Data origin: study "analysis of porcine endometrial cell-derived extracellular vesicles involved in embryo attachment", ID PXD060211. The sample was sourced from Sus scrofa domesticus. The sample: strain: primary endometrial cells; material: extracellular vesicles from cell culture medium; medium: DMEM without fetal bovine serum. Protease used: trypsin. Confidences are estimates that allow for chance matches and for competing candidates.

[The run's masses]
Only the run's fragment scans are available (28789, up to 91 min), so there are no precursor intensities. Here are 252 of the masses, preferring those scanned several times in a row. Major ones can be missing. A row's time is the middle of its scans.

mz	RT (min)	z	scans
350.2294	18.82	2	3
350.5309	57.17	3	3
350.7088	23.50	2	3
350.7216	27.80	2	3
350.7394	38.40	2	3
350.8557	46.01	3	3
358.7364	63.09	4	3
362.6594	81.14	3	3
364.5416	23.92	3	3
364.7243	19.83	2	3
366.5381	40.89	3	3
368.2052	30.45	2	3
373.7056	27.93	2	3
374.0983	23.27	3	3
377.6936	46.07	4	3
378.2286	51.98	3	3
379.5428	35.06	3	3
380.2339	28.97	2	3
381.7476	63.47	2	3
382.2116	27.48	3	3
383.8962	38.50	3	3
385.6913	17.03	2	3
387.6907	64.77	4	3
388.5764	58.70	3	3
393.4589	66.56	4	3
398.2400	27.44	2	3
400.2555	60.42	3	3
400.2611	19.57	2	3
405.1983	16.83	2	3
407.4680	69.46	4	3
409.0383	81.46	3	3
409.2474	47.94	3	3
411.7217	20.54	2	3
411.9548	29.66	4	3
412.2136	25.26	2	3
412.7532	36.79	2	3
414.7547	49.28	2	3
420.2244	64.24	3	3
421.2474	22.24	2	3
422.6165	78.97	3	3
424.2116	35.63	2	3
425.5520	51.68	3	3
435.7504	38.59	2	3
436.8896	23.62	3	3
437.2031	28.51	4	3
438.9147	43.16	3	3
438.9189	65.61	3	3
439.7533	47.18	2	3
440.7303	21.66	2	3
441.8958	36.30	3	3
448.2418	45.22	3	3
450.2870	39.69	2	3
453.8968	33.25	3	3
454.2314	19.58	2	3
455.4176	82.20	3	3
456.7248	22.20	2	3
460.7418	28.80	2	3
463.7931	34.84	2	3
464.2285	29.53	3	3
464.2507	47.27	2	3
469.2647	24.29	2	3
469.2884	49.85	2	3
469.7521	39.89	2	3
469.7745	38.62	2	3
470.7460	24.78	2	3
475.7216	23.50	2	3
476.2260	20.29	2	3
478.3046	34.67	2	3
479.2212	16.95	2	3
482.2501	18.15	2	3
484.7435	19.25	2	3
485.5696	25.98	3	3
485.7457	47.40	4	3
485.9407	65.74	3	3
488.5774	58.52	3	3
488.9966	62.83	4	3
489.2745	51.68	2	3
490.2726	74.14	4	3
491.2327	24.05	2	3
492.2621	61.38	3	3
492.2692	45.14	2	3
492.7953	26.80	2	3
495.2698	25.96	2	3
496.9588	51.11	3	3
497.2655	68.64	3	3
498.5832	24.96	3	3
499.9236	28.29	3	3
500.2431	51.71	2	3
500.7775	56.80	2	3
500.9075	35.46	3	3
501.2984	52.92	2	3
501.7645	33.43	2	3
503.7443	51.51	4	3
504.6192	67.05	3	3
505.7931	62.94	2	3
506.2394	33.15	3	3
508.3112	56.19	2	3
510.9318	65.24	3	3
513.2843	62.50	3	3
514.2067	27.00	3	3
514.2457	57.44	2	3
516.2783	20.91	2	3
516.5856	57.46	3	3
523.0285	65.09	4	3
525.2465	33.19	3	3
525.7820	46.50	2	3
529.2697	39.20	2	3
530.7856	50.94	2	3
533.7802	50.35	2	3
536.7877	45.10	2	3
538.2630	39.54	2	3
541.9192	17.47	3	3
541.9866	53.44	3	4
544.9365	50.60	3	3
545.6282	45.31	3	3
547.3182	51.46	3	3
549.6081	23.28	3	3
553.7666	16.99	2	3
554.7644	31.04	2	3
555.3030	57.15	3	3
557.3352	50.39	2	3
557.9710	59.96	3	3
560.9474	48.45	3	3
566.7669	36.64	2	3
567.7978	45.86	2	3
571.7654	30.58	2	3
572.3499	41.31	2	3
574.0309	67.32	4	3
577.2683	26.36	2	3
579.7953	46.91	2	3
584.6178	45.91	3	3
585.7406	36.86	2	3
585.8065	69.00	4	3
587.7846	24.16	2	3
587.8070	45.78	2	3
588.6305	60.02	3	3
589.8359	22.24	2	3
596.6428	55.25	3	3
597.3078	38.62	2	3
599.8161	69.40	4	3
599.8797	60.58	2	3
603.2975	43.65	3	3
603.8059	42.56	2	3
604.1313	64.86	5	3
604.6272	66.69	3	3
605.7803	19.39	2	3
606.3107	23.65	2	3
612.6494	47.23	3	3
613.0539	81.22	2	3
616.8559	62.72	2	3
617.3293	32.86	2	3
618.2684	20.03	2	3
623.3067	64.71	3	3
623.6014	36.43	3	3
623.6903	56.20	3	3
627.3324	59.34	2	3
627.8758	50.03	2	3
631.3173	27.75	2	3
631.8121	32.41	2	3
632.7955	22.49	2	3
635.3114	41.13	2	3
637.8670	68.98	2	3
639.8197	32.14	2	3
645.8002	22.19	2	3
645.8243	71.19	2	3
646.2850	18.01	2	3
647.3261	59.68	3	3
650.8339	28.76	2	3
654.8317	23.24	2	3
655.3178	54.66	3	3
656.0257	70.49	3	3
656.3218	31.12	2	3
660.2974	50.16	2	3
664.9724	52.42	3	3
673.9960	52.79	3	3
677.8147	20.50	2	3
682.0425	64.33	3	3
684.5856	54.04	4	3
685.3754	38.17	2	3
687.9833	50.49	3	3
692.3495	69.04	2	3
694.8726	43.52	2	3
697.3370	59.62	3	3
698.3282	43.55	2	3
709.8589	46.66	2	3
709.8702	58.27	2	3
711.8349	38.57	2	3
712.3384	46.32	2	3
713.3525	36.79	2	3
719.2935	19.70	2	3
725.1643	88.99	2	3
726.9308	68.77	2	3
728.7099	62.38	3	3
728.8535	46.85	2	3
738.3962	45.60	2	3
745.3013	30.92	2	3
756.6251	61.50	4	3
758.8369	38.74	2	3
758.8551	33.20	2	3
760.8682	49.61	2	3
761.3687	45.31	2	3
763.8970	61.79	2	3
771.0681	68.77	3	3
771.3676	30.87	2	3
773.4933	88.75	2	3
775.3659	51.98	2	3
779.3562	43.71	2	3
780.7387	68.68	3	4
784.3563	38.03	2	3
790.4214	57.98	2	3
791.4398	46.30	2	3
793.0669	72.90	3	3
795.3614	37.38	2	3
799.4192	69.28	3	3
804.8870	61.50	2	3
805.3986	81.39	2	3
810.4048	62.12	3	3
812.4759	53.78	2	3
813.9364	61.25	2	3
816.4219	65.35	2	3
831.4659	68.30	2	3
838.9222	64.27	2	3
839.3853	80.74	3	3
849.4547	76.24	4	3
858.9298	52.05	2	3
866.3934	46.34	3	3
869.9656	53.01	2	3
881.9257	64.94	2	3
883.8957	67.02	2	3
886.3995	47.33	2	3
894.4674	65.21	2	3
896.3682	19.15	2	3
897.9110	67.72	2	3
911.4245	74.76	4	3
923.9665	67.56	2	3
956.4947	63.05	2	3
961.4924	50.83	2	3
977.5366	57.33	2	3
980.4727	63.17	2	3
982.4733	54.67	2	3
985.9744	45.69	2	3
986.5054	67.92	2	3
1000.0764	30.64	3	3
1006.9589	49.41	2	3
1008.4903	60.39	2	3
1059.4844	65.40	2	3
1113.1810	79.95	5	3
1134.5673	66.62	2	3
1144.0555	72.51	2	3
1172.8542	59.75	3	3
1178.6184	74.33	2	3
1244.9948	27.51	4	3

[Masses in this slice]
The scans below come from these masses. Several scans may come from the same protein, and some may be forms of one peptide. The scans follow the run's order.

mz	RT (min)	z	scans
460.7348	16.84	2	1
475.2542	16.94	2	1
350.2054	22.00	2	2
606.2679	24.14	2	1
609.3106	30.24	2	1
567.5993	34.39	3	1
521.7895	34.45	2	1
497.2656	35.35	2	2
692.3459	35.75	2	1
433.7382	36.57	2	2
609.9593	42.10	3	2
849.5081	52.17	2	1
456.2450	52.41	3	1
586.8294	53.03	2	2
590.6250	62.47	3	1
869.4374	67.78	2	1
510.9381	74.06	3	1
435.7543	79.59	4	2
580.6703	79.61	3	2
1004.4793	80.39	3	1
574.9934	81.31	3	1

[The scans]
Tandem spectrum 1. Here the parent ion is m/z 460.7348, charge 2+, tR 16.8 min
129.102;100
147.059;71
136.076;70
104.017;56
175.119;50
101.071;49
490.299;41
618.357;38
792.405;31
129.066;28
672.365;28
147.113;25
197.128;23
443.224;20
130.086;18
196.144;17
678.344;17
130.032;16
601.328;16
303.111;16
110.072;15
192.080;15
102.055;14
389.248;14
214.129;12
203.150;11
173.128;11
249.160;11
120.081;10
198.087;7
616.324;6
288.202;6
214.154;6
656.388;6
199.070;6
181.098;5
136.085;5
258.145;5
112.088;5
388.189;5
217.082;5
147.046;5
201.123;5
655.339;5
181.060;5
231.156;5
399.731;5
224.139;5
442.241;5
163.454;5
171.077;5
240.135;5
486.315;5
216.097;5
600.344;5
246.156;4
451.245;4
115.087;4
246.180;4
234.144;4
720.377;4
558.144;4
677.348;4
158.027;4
Assigned peaks:
y1	175.12
y2	288.20
y3	389.25
y4	490.30
y5	618.36
y6	792.41
b2	129.07
b3	303.11
y5-H2O	600.34
y5-NH3	601.33
y6-NH3(2+)	388.19
a2	101.07
Imm-R-NH3	112.09
Plausible peptides: {"GAC[+71.0371]QTTLR": "90%"}

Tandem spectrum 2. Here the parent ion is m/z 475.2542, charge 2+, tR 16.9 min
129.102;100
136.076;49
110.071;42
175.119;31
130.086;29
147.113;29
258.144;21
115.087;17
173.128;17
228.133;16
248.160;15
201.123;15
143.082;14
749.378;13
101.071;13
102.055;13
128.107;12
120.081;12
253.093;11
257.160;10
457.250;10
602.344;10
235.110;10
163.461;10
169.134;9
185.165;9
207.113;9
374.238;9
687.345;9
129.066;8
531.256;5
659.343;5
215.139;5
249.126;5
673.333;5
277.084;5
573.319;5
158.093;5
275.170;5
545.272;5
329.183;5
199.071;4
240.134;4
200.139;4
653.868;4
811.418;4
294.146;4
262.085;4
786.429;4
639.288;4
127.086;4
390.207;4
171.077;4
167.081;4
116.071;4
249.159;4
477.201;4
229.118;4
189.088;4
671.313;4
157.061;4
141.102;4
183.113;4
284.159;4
Assigned peaks:
y1	147.11
y2	275.17
y3	374.24
y5	602.34
y6	749.38
b2	201.12
b4	477.20
y1-H2O	129.10
y1-NH3	130.09
y2-H2O	257.16
y2-NH3	258.14
y7-CH4SO	786.43
b2-H2O	183.11
b3-CH4SO	284.16
a2	173.13
Imm-Q	101.07
Imm-E	102.06
Plausible peptides: {"VTM(+15.99)EVVQK": "99%"}

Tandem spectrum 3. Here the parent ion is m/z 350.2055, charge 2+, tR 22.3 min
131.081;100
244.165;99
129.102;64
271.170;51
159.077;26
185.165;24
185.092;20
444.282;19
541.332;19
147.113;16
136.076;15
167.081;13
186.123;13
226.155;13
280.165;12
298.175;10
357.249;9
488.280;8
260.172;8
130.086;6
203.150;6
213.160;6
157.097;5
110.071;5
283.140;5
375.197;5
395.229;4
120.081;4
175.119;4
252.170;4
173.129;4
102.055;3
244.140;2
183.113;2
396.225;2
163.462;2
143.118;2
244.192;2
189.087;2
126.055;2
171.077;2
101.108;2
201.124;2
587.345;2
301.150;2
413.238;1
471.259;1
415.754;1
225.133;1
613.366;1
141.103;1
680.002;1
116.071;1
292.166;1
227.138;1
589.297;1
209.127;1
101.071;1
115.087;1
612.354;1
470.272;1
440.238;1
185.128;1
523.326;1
Assigned peaks:
y1	147.11
y2	244.17
y3	357.25
y4	444.28
y5	541.33
y5(2+)	271.17
b2	159.08
y1-H2O	129.10
y1-NH3	130.09
y2-H2O	226.16
y2-NH3	227.14
y5-H2O	523.33
y6-NH3(2+)	298.18
a2	131.08
int(PS-CO)	157.10
int(PS-H2O)	167.08
int(SI-CO)	173.13
int(SI-H2O)	183.11
int(PS)	185.09
int(SI)	201.12
int(PSIP)	395.23
Imm-K	101.11
Plausible peptides: {"SAPSIPK": "99%"}

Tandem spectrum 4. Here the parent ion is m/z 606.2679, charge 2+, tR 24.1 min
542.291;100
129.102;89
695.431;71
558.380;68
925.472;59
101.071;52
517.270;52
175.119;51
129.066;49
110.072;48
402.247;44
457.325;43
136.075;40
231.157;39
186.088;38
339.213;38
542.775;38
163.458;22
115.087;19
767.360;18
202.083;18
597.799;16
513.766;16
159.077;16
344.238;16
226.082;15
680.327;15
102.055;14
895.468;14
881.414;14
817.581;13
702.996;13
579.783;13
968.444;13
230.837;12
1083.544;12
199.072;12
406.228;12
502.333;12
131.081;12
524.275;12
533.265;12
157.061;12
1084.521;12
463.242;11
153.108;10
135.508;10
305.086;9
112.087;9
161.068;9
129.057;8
Assigned peaks:
y1	175.12
y3	402.25
y4	517.27
y5	680.33
y6	767.36
y7	881.41
y8	968.44
b2-H2O	226.08
a1	102.06
Imm-R-NH3	112.09
Imm-Y	136.08
Plausible peptides: {"ENSNSYDLNR": "99%"}

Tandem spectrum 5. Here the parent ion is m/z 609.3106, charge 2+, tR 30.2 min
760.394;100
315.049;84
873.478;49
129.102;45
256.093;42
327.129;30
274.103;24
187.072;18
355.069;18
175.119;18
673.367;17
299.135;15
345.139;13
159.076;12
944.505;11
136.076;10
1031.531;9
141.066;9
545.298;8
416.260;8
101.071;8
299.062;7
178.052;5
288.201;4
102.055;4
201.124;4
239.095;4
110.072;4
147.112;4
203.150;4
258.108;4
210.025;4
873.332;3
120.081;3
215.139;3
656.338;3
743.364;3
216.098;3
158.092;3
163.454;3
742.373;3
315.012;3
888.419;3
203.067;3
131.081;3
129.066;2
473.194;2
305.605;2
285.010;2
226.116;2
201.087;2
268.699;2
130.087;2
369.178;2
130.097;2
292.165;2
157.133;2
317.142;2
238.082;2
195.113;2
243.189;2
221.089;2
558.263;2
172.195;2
Assigned peaks:
y1	175.12
y2	288.20
y3	416.26
y4	545.30
y5	673.37
y6	760.39
y7	873.48
y8	944.51
y9	1031.53
b2	187.07
b3	274.10
b4	345.14
y1-NH3	158.09
y5-NH3	656.34
y6-H2O	742.37
y6-NH3	743.36
b3-H2O	256.09
b4-H2O	327.13
a2	159.08
a4	317.14
int(IS)	201.12
int(DS)	203.07
int(SQ)	216.10
int(QE)	258.11
int(SQEQ)	473.19
Imm-Q	101.07
Imm-E	102.06
Plausible peptides: {"ADSAISQEQLR": "99%"}

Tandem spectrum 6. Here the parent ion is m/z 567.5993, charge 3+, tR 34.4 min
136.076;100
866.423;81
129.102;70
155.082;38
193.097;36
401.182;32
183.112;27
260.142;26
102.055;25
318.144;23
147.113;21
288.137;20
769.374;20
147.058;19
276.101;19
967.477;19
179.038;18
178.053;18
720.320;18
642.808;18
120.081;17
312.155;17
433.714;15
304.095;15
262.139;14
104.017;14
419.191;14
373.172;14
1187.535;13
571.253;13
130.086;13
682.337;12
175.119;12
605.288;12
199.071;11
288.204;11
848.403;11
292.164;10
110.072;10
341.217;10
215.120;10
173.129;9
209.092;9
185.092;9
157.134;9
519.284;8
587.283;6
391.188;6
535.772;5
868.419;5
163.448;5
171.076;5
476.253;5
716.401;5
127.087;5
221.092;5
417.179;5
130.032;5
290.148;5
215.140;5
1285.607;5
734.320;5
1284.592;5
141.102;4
Assigned peaks:
y1	147.11
y2	262.14
y3	391.19
y4	519.28
y4(2+)	260.14
y5	682.34
y6	769.37
y7	866.42
y7(2+)	433.71
y8	967.48
y10	1187.54
y11	1284.59
y11(2+)	642.81
b2	288.14
b3	417.18
b5	571.25
b6	734.32
b12(2+)	720.32
y1-H2O	129.10
y1-NH3	130.09
y3-H2O	373.17
y7-H2O	848.40
int(PG-CO)	127.09
int(PG)	155.08
int(PS)	185.09
int(GY-CO)	193.10
int(GY)	221.09
int(C[+71.0371]E-CO)	276.10
int(YK)	292.16
int(C[+71.0371]E)	304.10
int(PGY)	318.14
int(PGYT)	419.19
int(PSYK)	476.25
int(PSYKE)	605.29
Imm-E	102.06
Imm-Y	136.08
Plausible peptides: {"IC[+71.0371]EPGYTPSYKEDK": "90%"}

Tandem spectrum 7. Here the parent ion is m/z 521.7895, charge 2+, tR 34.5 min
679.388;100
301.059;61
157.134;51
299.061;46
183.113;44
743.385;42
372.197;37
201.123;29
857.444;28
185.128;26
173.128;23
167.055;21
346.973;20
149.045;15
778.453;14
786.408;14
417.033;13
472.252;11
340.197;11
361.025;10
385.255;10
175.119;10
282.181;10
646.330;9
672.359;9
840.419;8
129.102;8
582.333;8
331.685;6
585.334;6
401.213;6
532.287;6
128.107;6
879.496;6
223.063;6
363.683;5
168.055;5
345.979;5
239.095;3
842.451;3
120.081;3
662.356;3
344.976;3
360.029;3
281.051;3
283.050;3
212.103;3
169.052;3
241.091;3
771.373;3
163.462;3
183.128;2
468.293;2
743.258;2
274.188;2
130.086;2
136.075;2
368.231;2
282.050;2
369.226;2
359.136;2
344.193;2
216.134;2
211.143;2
Assigned peaks:
y1	175.12
y3	385.26
y4	532.29
y5	646.33
y6	743.39
y6(2+)	372.20
y7	842.45
y8(2+)	472.25
b2	201.12
y3-NH3	368.23
y4-CH4SO	468.29
y5-CH4SO	582.33
y6-CH4SO	679.39
y6-CH4SO(2+)	340.20
y6-NH3(2+)	363.68
y7-CH4SO	778.45
b2-H2O	183.11
b3-H2O	282.18
a2	173.13
int(PNM(+15.99))	359.14
Plausible peptides: {"VTVPNM(+15.99)PIR": "99%"}

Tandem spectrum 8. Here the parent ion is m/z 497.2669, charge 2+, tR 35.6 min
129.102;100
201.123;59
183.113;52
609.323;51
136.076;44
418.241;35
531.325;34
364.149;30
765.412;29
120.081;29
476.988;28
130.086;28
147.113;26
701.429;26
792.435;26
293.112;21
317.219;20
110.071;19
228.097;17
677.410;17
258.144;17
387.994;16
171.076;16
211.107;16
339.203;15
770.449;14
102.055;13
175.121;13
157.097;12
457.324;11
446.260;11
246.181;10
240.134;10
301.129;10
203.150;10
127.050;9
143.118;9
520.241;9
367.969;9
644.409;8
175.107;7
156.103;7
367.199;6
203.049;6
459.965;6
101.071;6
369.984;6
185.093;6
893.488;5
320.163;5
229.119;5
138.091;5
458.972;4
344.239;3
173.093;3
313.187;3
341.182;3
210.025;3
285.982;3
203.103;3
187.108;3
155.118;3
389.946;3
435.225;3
Assigned peaks:
y1	147.11
y2	246.18
y3	317.22
y4	446.26
y5	609.32
y7	765.41
b2	229.12
y1-H2O	129.10
y1-NH3	130.09
b2-H2O	211.11
b4-H2O	367.20
a1	102.06
a2	201.12
a3	258.14
int(GVY)	320.16
int(YEA)	364.15
Imm-Y	136.08
Plausible peptides: {"EVGVYEAVK": "99%"}

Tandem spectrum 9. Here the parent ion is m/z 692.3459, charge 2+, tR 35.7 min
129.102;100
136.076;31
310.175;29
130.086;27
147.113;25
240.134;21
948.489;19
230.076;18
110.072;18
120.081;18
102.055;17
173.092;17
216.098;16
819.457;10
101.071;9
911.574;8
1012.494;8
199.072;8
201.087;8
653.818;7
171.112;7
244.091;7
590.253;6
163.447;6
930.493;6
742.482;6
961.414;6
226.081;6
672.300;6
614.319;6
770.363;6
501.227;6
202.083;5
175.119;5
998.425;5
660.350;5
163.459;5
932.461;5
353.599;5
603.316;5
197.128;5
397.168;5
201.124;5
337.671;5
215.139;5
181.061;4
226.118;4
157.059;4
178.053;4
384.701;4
Assigned peaks:
y1	147.11
y2	310.18
y6	770.36
y8	1012.49
b2	244.09
b4	501.23
b5	614.32
b8	961.41
y1-H2O	129.10
y1-NH3	130.09
y7-CH4SO	819.46
b2-H2O	226.08
a2	216.10
Imm-E	102.06
Imm-Y	136.08
Plausible peptides: {"NEKEIM(+15.99)AEIYK": "99%"}

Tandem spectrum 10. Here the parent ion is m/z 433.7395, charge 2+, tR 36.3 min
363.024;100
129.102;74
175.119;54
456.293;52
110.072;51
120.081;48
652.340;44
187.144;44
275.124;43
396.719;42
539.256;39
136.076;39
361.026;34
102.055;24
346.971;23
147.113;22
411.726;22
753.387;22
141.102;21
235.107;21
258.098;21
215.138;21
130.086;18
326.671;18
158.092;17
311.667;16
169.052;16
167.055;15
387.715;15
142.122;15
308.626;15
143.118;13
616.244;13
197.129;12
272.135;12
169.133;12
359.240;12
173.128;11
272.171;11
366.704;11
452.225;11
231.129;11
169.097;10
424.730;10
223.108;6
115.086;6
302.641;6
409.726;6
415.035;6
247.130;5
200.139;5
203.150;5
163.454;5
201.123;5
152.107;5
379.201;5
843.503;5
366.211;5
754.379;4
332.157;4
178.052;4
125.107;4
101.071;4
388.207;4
Assigned peaks:
y1	175.12
y3	452.23
y4	539.26
y5	652.34
y5(2+)	326.67
y6	753.39
b2	215.14
y1-NH3	158.09
y2-NH3	272.14
b2-H2O	197.13
a2	187.14
parent-H2O(2+)	424.73
Imm-Y	136.08
Plausible peptides: {"LTLSYNR": "55%", "TLLSYNR": "30%", "other": "15%"}

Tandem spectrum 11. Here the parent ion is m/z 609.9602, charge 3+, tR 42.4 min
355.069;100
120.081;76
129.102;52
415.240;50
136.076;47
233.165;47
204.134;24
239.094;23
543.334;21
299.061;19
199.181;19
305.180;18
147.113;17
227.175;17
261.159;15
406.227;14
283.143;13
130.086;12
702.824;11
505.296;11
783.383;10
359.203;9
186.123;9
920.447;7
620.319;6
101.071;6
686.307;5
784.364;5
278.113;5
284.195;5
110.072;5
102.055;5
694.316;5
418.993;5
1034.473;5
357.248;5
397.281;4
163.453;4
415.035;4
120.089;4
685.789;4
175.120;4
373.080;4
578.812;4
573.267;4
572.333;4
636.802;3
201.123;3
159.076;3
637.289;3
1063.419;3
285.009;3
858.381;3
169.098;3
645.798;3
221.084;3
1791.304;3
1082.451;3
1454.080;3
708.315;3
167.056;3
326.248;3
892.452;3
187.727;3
Assigned peaks:
y1	147.11
y2	204.13
y3	305.18
y4	406.23
y5	505.30
y6	620.32
y7	783.38
y8	920.45
y9	1034.47
y11(2+)	645.80
y12(2+)	702.82
y13(2+)	784.36
b2	261.16
y1-H2O	129.10
y1-NH3	130.09
y2-H2O	186.12
y10-NH3(2+)	573.27
y11-H2O(2+)	636.80
y11-NH3(2+)	637.29
y12-NH3(2+)	694.32
a2	233.17
int(TG)	159.08
int(VT)	201.12
int(YN)	278.11
Imm-Q	101.07
Imm-H	110.07
Imm-F	120.08
Imm-Y	136.08
Plausible peptides: {"IFYNQQNHYDVTTGK": "99%"}

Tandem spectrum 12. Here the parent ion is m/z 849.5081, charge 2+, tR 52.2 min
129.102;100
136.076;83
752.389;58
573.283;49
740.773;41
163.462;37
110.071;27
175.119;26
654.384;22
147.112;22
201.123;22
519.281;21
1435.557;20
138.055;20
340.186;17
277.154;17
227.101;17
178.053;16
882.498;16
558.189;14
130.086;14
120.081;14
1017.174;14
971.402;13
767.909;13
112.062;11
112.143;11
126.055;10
Assigned peaks: no assignments
Plausible peptides: not identified

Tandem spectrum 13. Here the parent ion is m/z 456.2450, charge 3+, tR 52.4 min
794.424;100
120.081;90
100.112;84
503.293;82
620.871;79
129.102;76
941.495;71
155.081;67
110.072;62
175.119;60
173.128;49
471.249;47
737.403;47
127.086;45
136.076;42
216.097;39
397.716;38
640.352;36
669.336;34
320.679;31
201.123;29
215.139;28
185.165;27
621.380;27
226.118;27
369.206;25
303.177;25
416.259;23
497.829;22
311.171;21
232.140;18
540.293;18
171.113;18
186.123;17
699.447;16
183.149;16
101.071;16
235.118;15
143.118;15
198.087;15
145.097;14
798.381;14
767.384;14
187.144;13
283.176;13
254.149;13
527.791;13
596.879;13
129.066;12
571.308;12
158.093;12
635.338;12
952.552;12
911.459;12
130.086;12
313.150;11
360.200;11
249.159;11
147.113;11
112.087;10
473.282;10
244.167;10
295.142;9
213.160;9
Assigned peaks:
y1	175.12
y2	232.14
y3	303.18
y4	416.26
y5	503.29
y6	640.35
y6(2+)	320.68
y7	737.40
y7(2+)	369.21
y8	794.42
y8(2+)	397.72
y9	941.50
y9(2+)	471.25
y10(2+)	527.79
y11(2+)	571.31
y13(2+)	635.34
b2	155.08
b3	226.12
b4	313.15
y1-NH3	158.09
y7-H2O(2+)	360.20
b4-H2O	295.14
a2	127.09
int(GA-CO)	101.07
int(GA)	129.07
int(SL-CO)	173.13
int(GAS-H2O)	198.09
int(SL)	201.12
int(GAS)	216.10
int(PH)	235.12
Imm-H	110.07
Imm-R-NH3	112.09
Imm-F	120.08
Plausible peptides: {"PGASLFGPHSIAGR": "99%"}

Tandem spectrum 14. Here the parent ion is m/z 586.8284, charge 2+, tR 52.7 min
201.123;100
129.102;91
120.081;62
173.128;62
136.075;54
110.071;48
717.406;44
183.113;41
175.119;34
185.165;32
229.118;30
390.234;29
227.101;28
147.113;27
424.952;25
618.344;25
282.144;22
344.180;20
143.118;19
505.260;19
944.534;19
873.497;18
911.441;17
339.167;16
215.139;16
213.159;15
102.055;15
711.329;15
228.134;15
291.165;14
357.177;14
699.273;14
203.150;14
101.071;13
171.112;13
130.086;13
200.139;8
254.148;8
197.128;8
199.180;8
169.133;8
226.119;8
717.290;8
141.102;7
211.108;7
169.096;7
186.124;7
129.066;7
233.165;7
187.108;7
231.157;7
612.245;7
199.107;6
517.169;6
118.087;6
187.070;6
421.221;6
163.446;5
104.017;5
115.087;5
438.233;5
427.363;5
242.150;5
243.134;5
Assigned peaks:
y1	147.11
y3	291.17
y4	390.23
y5	505.26
y6	618.34
y7	717.41
y9	873.50
y10	944.53
b2	229.12
b4	357.18
y1-H2O	129.10
y1-NH3	130.09
b2-H2O	211.11
b3-H2O	282.14
b4-H2O	339.17
b5-H2O	438.23
a1	102.06
a2	201.12
int(VAG)	228.13
Plausible peptides: {"EVAGVVLDVGSK": "99%"}

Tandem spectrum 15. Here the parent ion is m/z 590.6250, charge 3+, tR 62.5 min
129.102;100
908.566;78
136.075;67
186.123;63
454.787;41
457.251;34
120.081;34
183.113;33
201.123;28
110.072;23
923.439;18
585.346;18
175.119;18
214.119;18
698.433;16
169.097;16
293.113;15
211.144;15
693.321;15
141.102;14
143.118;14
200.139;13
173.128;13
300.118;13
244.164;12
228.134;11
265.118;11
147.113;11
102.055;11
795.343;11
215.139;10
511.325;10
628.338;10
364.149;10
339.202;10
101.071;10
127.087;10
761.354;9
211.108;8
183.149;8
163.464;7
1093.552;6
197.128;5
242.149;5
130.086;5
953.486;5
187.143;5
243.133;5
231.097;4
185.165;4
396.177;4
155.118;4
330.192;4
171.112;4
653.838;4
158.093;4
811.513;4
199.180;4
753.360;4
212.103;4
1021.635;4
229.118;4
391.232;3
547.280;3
Assigned peaks:
y1	147.11
y6	795.34
y7	923.44
y9	1093.55
y9(2+)	547.28
b2	229.12
y1-H2O	129.10
y1-NH3	130.09
b2-H2O	211.11
a1	102.06
a2	201.12
Imm-Y	136.08
Plausible peptides: {"EVGVYEAVKDDSW(+31.99)LK": "35%", "other": "65%"}

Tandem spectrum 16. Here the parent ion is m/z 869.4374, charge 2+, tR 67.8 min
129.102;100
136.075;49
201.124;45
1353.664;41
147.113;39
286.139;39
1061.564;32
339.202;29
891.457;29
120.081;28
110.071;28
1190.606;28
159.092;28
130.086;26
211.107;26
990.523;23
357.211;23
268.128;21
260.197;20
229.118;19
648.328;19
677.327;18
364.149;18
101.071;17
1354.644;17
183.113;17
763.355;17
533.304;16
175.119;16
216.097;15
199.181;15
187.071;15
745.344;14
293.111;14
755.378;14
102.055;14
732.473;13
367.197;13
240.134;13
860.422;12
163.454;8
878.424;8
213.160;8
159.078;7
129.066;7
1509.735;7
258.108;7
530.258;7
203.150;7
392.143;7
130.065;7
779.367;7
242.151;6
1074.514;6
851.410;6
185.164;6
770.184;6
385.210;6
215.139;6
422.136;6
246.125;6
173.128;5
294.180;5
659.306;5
Relative to scan 8, the neutral mass is about 744.34 Da heavier. Shared peaks include scan 8's b2 and y1. Moved by the same mass: scan 8's y2 to 990.52 (y8 here), y3 to 1061.56 (y9 here), y4 to 1190.61 (y10 here), y5 to 1353.66 (y11 here), y7 to 1509.74 (y13 here).
Assigned peaks:
y1	147.11
y2	260.20
y4	533.30
y5	648.33
y6	763.36
y7	891.46
y8	990.52
y9	1061.56
y10	1190.61
y11	1353.66
y13	1509.74
y13(2+)	755.38
b2	229.12
b3	286.14
b4	385.21
y1-H2O	129.10
y1-NH3	130.09
y6-H2O	745.34
b2-H2O	211.11
b3-H2O	268.13
b4-H2O	367.20
b5-H2O	530.26
b6-H2O	659.31
a1	102.06
a2	201.12
a4	357.21
parent-H2O(2+)	860.42
int(YE)	293.11
int(YEA)	364.15
Imm-Y	136.08
Imm-W	159.09
Plausible peptides: {"EVGVYEAVKDDSWLK": "99%"}

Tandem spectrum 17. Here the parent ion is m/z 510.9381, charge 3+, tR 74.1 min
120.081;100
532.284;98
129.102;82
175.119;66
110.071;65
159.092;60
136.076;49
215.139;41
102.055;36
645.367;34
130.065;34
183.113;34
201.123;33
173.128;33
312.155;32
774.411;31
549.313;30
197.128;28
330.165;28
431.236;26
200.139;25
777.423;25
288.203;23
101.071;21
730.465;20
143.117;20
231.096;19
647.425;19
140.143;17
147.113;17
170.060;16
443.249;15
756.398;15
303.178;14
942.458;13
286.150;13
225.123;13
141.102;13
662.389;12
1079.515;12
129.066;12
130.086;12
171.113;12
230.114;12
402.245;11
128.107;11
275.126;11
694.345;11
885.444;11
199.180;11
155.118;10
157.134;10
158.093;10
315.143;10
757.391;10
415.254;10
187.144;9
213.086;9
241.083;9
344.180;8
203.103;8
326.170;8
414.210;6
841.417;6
Assigned peaks:
y1	175.12
y2	303.18
y3	431.24
y4	532.28
y5	645.37
y6	774.41
b2	201.12
b3	330.17
b4	443.25
b6	757.39
y1-NH3	158.09
y2-NH3	286.15
y3-NH3	414.21
y6-H2O	756.40
y7-NH3	885.44
b2-H2O	183.11
b3-H2O	312.16
a2	173.13
a4	415.25
int(TEI-H2O)	326.17
int(TEI)	344.18
Imm-Q	101.07
Imm-E	102.06
Imm-W	159.09
Plausible peptides: {"VTEIWQELTQQR": "99%"}

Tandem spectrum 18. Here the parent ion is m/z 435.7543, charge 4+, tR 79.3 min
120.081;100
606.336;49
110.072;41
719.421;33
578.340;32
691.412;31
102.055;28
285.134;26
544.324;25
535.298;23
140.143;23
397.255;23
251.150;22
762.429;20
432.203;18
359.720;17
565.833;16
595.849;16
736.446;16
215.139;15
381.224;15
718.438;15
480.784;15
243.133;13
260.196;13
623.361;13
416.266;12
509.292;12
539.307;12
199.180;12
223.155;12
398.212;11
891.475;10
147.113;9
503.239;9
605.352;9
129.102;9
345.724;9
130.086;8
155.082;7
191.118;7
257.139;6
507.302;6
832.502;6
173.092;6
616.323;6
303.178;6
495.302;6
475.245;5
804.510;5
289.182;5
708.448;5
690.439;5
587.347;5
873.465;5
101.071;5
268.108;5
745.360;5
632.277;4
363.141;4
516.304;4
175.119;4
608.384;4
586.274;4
Assigned peaks:
y1	147.11
y2	260.20
y3	397.26
y4	544.32
y6	762.43
y7	891.48
b4	495.30
b6	623.36
b7	736.45
y1-H2O	129.10
y1-NH3	130.09
y7-H2O	873.47
b3-NH3	381.22
b3-NH3(2+)	191.12
b5-NH3	535.30
b6-H2O	605.35
b6-NH3	606.34
b6-H2O(2+)	303.18
b7-H2O	718.44
b7-NH3	719.42
b7-H2O(2+)	359.72
b8-NH3	832.50
b8-H2O(2+)	416.27
b9-H2O(2+)	480.78
b10-H2O(2+)	516.30
a1	101.07
a7	708.45
int(PG)	155.08
int(LE-CO)	215.14
int(HL-CO)	223.16
int(LE)	243.13
int(HL)	251.15
int(FH-CO)	257.14
int(FH)	285.13
int(FFH)	432.20
int(AFFH)	503.24
Imm-E	102.06
Imm-H	110.07
Imm-F	120.08
Plausible peptides: {"QLRPGALLEAFFHLK": "99%"}

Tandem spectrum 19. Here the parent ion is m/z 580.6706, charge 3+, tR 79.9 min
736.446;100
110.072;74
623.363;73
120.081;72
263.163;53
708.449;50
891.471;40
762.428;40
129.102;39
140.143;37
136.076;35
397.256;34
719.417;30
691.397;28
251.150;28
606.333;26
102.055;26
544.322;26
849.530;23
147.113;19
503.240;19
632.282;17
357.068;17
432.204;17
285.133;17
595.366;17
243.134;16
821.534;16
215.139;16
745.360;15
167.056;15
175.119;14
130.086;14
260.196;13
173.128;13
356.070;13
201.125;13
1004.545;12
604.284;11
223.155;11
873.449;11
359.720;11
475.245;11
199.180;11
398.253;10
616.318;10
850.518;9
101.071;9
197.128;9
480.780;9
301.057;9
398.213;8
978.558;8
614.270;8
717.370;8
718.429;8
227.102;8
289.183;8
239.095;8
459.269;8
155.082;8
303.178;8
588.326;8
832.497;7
Same neutral mass as scan 18, at another charge. Recurring here: that scan's b6, b7, y1, y2, y3, y4, y6 and y7.
Assigned peaks:
y1	147.11
y2	260.20
y3	397.26
y4	544.32
y5	691.40
y6	762.43
y7	891.47
b3	398.25
b6	623.36
b7	736.45
b8	849.53
y1-H2O	129.10
y1-NH3	130.09
b6-NH3	606.33
b6-H2O(2+)	303.18
b7-H2O	718.43
b7-NH3	719.42
b7-H2O(2+)	359.72
b8-NH3	832.50
b9-H2O(2+)	480.78
a1	101.07
a6	595.37
a7	708.45
a8	821.53
int(PG)	155.08
int(LE-CO)	215.14
int(HL-CO)	223.16
int(LE)	243.13
int(HL)	251.15
int(FH)	285.13
int(FFH)	432.20
int(AFFH)	503.24
Imm-E	102.06
Imm-H	110.07
Imm-F	120.08
Plausible peptides: {"QLRPGALLEAFFHLK": "99%"}

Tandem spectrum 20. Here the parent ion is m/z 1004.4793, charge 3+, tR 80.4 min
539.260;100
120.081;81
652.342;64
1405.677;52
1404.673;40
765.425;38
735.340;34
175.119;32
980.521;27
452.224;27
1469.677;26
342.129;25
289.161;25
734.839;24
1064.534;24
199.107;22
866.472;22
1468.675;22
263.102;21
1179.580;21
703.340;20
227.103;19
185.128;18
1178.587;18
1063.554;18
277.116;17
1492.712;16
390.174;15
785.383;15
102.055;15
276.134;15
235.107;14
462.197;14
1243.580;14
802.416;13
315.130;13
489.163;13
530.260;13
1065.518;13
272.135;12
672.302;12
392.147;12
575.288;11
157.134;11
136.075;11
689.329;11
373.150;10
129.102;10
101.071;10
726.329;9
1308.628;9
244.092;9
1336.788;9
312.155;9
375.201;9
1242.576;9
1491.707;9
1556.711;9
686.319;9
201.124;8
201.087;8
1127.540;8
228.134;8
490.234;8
Assigned peaks:
y1	175.12
y2	289.16
y3	452.22
y4	539.26
y5	652.34
y6	765.43
y7	866.47
y8	980.52
y9	1127.54
y10	1242.58
y11(2+)	686.32
y12	1468.68
y12(2+)	734.84
b2	185.13
b5	575.29
b6	703.34
b7	802.42
y2-NH3	272.14
y9-CH4SO	1063.55
y10-CH4SO	1178.59
y12-CH4SO	1404.67
y12-NH3(2+)	726.33
y13-CH4SO	1491.71
b7-NH3	785.38
a2	157.13
int(PE-CO)	199.11
int(AE)	201.09
int(LS)	201.12
int(PE)	227.10
int(QV)	228.13
int(FD-CO)	235.11
int(EN)	244.09
int(FD)	263.10
int(FQ)	276.13
int(FE)	277.12
int(AEN)	315.13
int(PED)	342.13
int(FQV)	375.20
int(NFQ)	390.17
int(DFE)	392.15
int(AENF)	462.20
int(PEDM(+15.99))	489.16
Imm-Q	101.07
Imm-E	102.06
Imm-F	120.08
Imm-Y	136.08
y12(2+) isotope	735.34
y10-CH4SO isotope	1179.58
y10 isotope	1243.58
y12-CH4SO isotope	1405.68
y12 isotope	1469.68
y13-CH4SO isotope	1492.71
Plausible peptides: {"IAENFQVFDFELSPEDM(+15.99)NTLLSYNR picked at isotope +3": "99%"}

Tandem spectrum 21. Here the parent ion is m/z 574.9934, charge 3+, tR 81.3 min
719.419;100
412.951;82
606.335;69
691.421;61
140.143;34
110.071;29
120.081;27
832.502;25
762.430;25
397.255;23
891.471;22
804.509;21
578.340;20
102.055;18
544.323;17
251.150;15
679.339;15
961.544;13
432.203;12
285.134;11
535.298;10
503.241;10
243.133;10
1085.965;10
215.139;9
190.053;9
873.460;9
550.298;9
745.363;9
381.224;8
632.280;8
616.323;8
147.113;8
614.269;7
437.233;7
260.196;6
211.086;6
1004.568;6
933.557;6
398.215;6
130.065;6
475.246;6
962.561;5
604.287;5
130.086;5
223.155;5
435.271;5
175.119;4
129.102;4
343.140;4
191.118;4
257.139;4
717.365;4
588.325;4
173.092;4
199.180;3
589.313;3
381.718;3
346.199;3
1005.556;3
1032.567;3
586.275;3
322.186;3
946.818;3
Compared with scan 18, the neutral mass is about 17.03 Da lighter. The peaks in common include scan 18's y1, y2, y3, y4, y6 and y7. Moved by the same mass: that scan's b6 to 606.34, b7 to 719.42.
Assigned peaks:
y1	147.11
y2	260.20
y3	397.26
y4	544.32
y5(2+)	346.20
y6	762.43
y6(2+)	381.72
y7	891.47
b3	381.22
b3(2+)	191.12
b5	535.30
b6	606.34
b7	719.42
b8	832.50
b9	961.54
y1-H2O	129.10
y1-NH3	130.09
y7-H2O	873.46
y7-H2O(2+)	437.23
b6-H2O	588.33
b6-NH3	589.31
a6	578.34
a7	691.42
a8	804.51
int(LE-CO)	215.14
int(HL-CO)	223.16
int(LE)	243.13
int(HL)	251.15
int(FH-CO)	257.14
int(FH)	285.13
int(FHL)	398.22
int(FFH)	432.20
int(AFFH)	503.24
Imm-E	102.06
Imm-H	110.07
Imm-F	120.08
Plausible peptides: {"(-17.03)-QLRPGALLEAFFHLK": "99%"}

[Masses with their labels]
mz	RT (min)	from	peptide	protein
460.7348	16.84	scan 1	GAC[+71.0371]QTTLR	AKR1B1
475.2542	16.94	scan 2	VTM(+15.99)EVVQK	CRYZL1
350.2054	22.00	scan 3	SAPSIPK	MDH1
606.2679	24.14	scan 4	ENSNSYDLNR	CPM
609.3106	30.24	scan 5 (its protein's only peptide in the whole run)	ADSAISQEQLR	PACSIN3 (rests on one peptide)
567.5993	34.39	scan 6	IC[+71.0371]EPGYTPSYKEDK	CTSB
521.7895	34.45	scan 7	VTVPNM(+15.99)PIR	ADIPOQ
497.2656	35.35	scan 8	EVGVYEAVK	MDH1
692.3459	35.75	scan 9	NEKEIM(+15.99)AEIYK	CTSB
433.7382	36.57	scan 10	LTLSYNR (uncertain)	-
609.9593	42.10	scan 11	IFYNQQNHYDVTTGK	ADIPOQ
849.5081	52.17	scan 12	unknown	-
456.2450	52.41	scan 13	PGASLFGPHSIAGR	SOD3
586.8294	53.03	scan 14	EVAGVVLDVGSK	CRYZL1
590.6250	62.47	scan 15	EVGVYEAVKDDSW(+31.99)LK (only a guess)	MDH1, if the peptide is right
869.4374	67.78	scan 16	EVGVYEAVKDDSWLK	MDH1
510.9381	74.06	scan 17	VTEIWQELTQQR	SOD3
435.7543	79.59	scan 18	QLRPGALLEAFFHLK	SOD3
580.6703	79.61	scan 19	QLRPGALLEAFFHLK	SOD3
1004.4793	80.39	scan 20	IAENFQVFDFELSPEDM(+15.99)NTLLSYNR picked at isotope +3	AKR1B1
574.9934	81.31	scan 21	(-17.03)-QLRPGALLEAFFHLK	SOD3

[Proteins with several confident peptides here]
- Scans 1 and 20: 2 peptides of Aldo-keto reductase family 1 member B1 (AKR1B1, P80276). These scans cover residues 91-98 and 270-294 of its 316 residues.
- Scans 2 and 14: 2 peptides of Quinone oxidoreductase-like protein 1 (CRYZL1, A5JUQ8). These scans cover residues 65-76 and 331-338 of its 349 residues.
- Scans 3, 8 and 16: 3 peptides of Malate dehydrogenase, cytoplasmic (MDH1, P11708). These scans cover residues 143-149 and 206-220 of its 334 residues. Scan 15 may belong here too.
- Scans 6 and 9: 2 peptides of Cathepsin B (CTSB, A1E295). These scans cover residues 210-223 and 235-245 of its 335 residues.
- Scans 7 and 11: 2 peptides of Adiponectin, C1Q and collagen domain containing (ADIPOQ, A0A8D1XIV2). These scans cover residues 211-219 and 223-237 of its 332 residues.
- Scans 13, 17, 18, 19 and 21: 3 peptides of Superoxide dismutase [Cu-Zn] (SOD3, A0A8D0QL78). These scans cover residues 101-112, 149-163 and 226-239 of its 303 residues.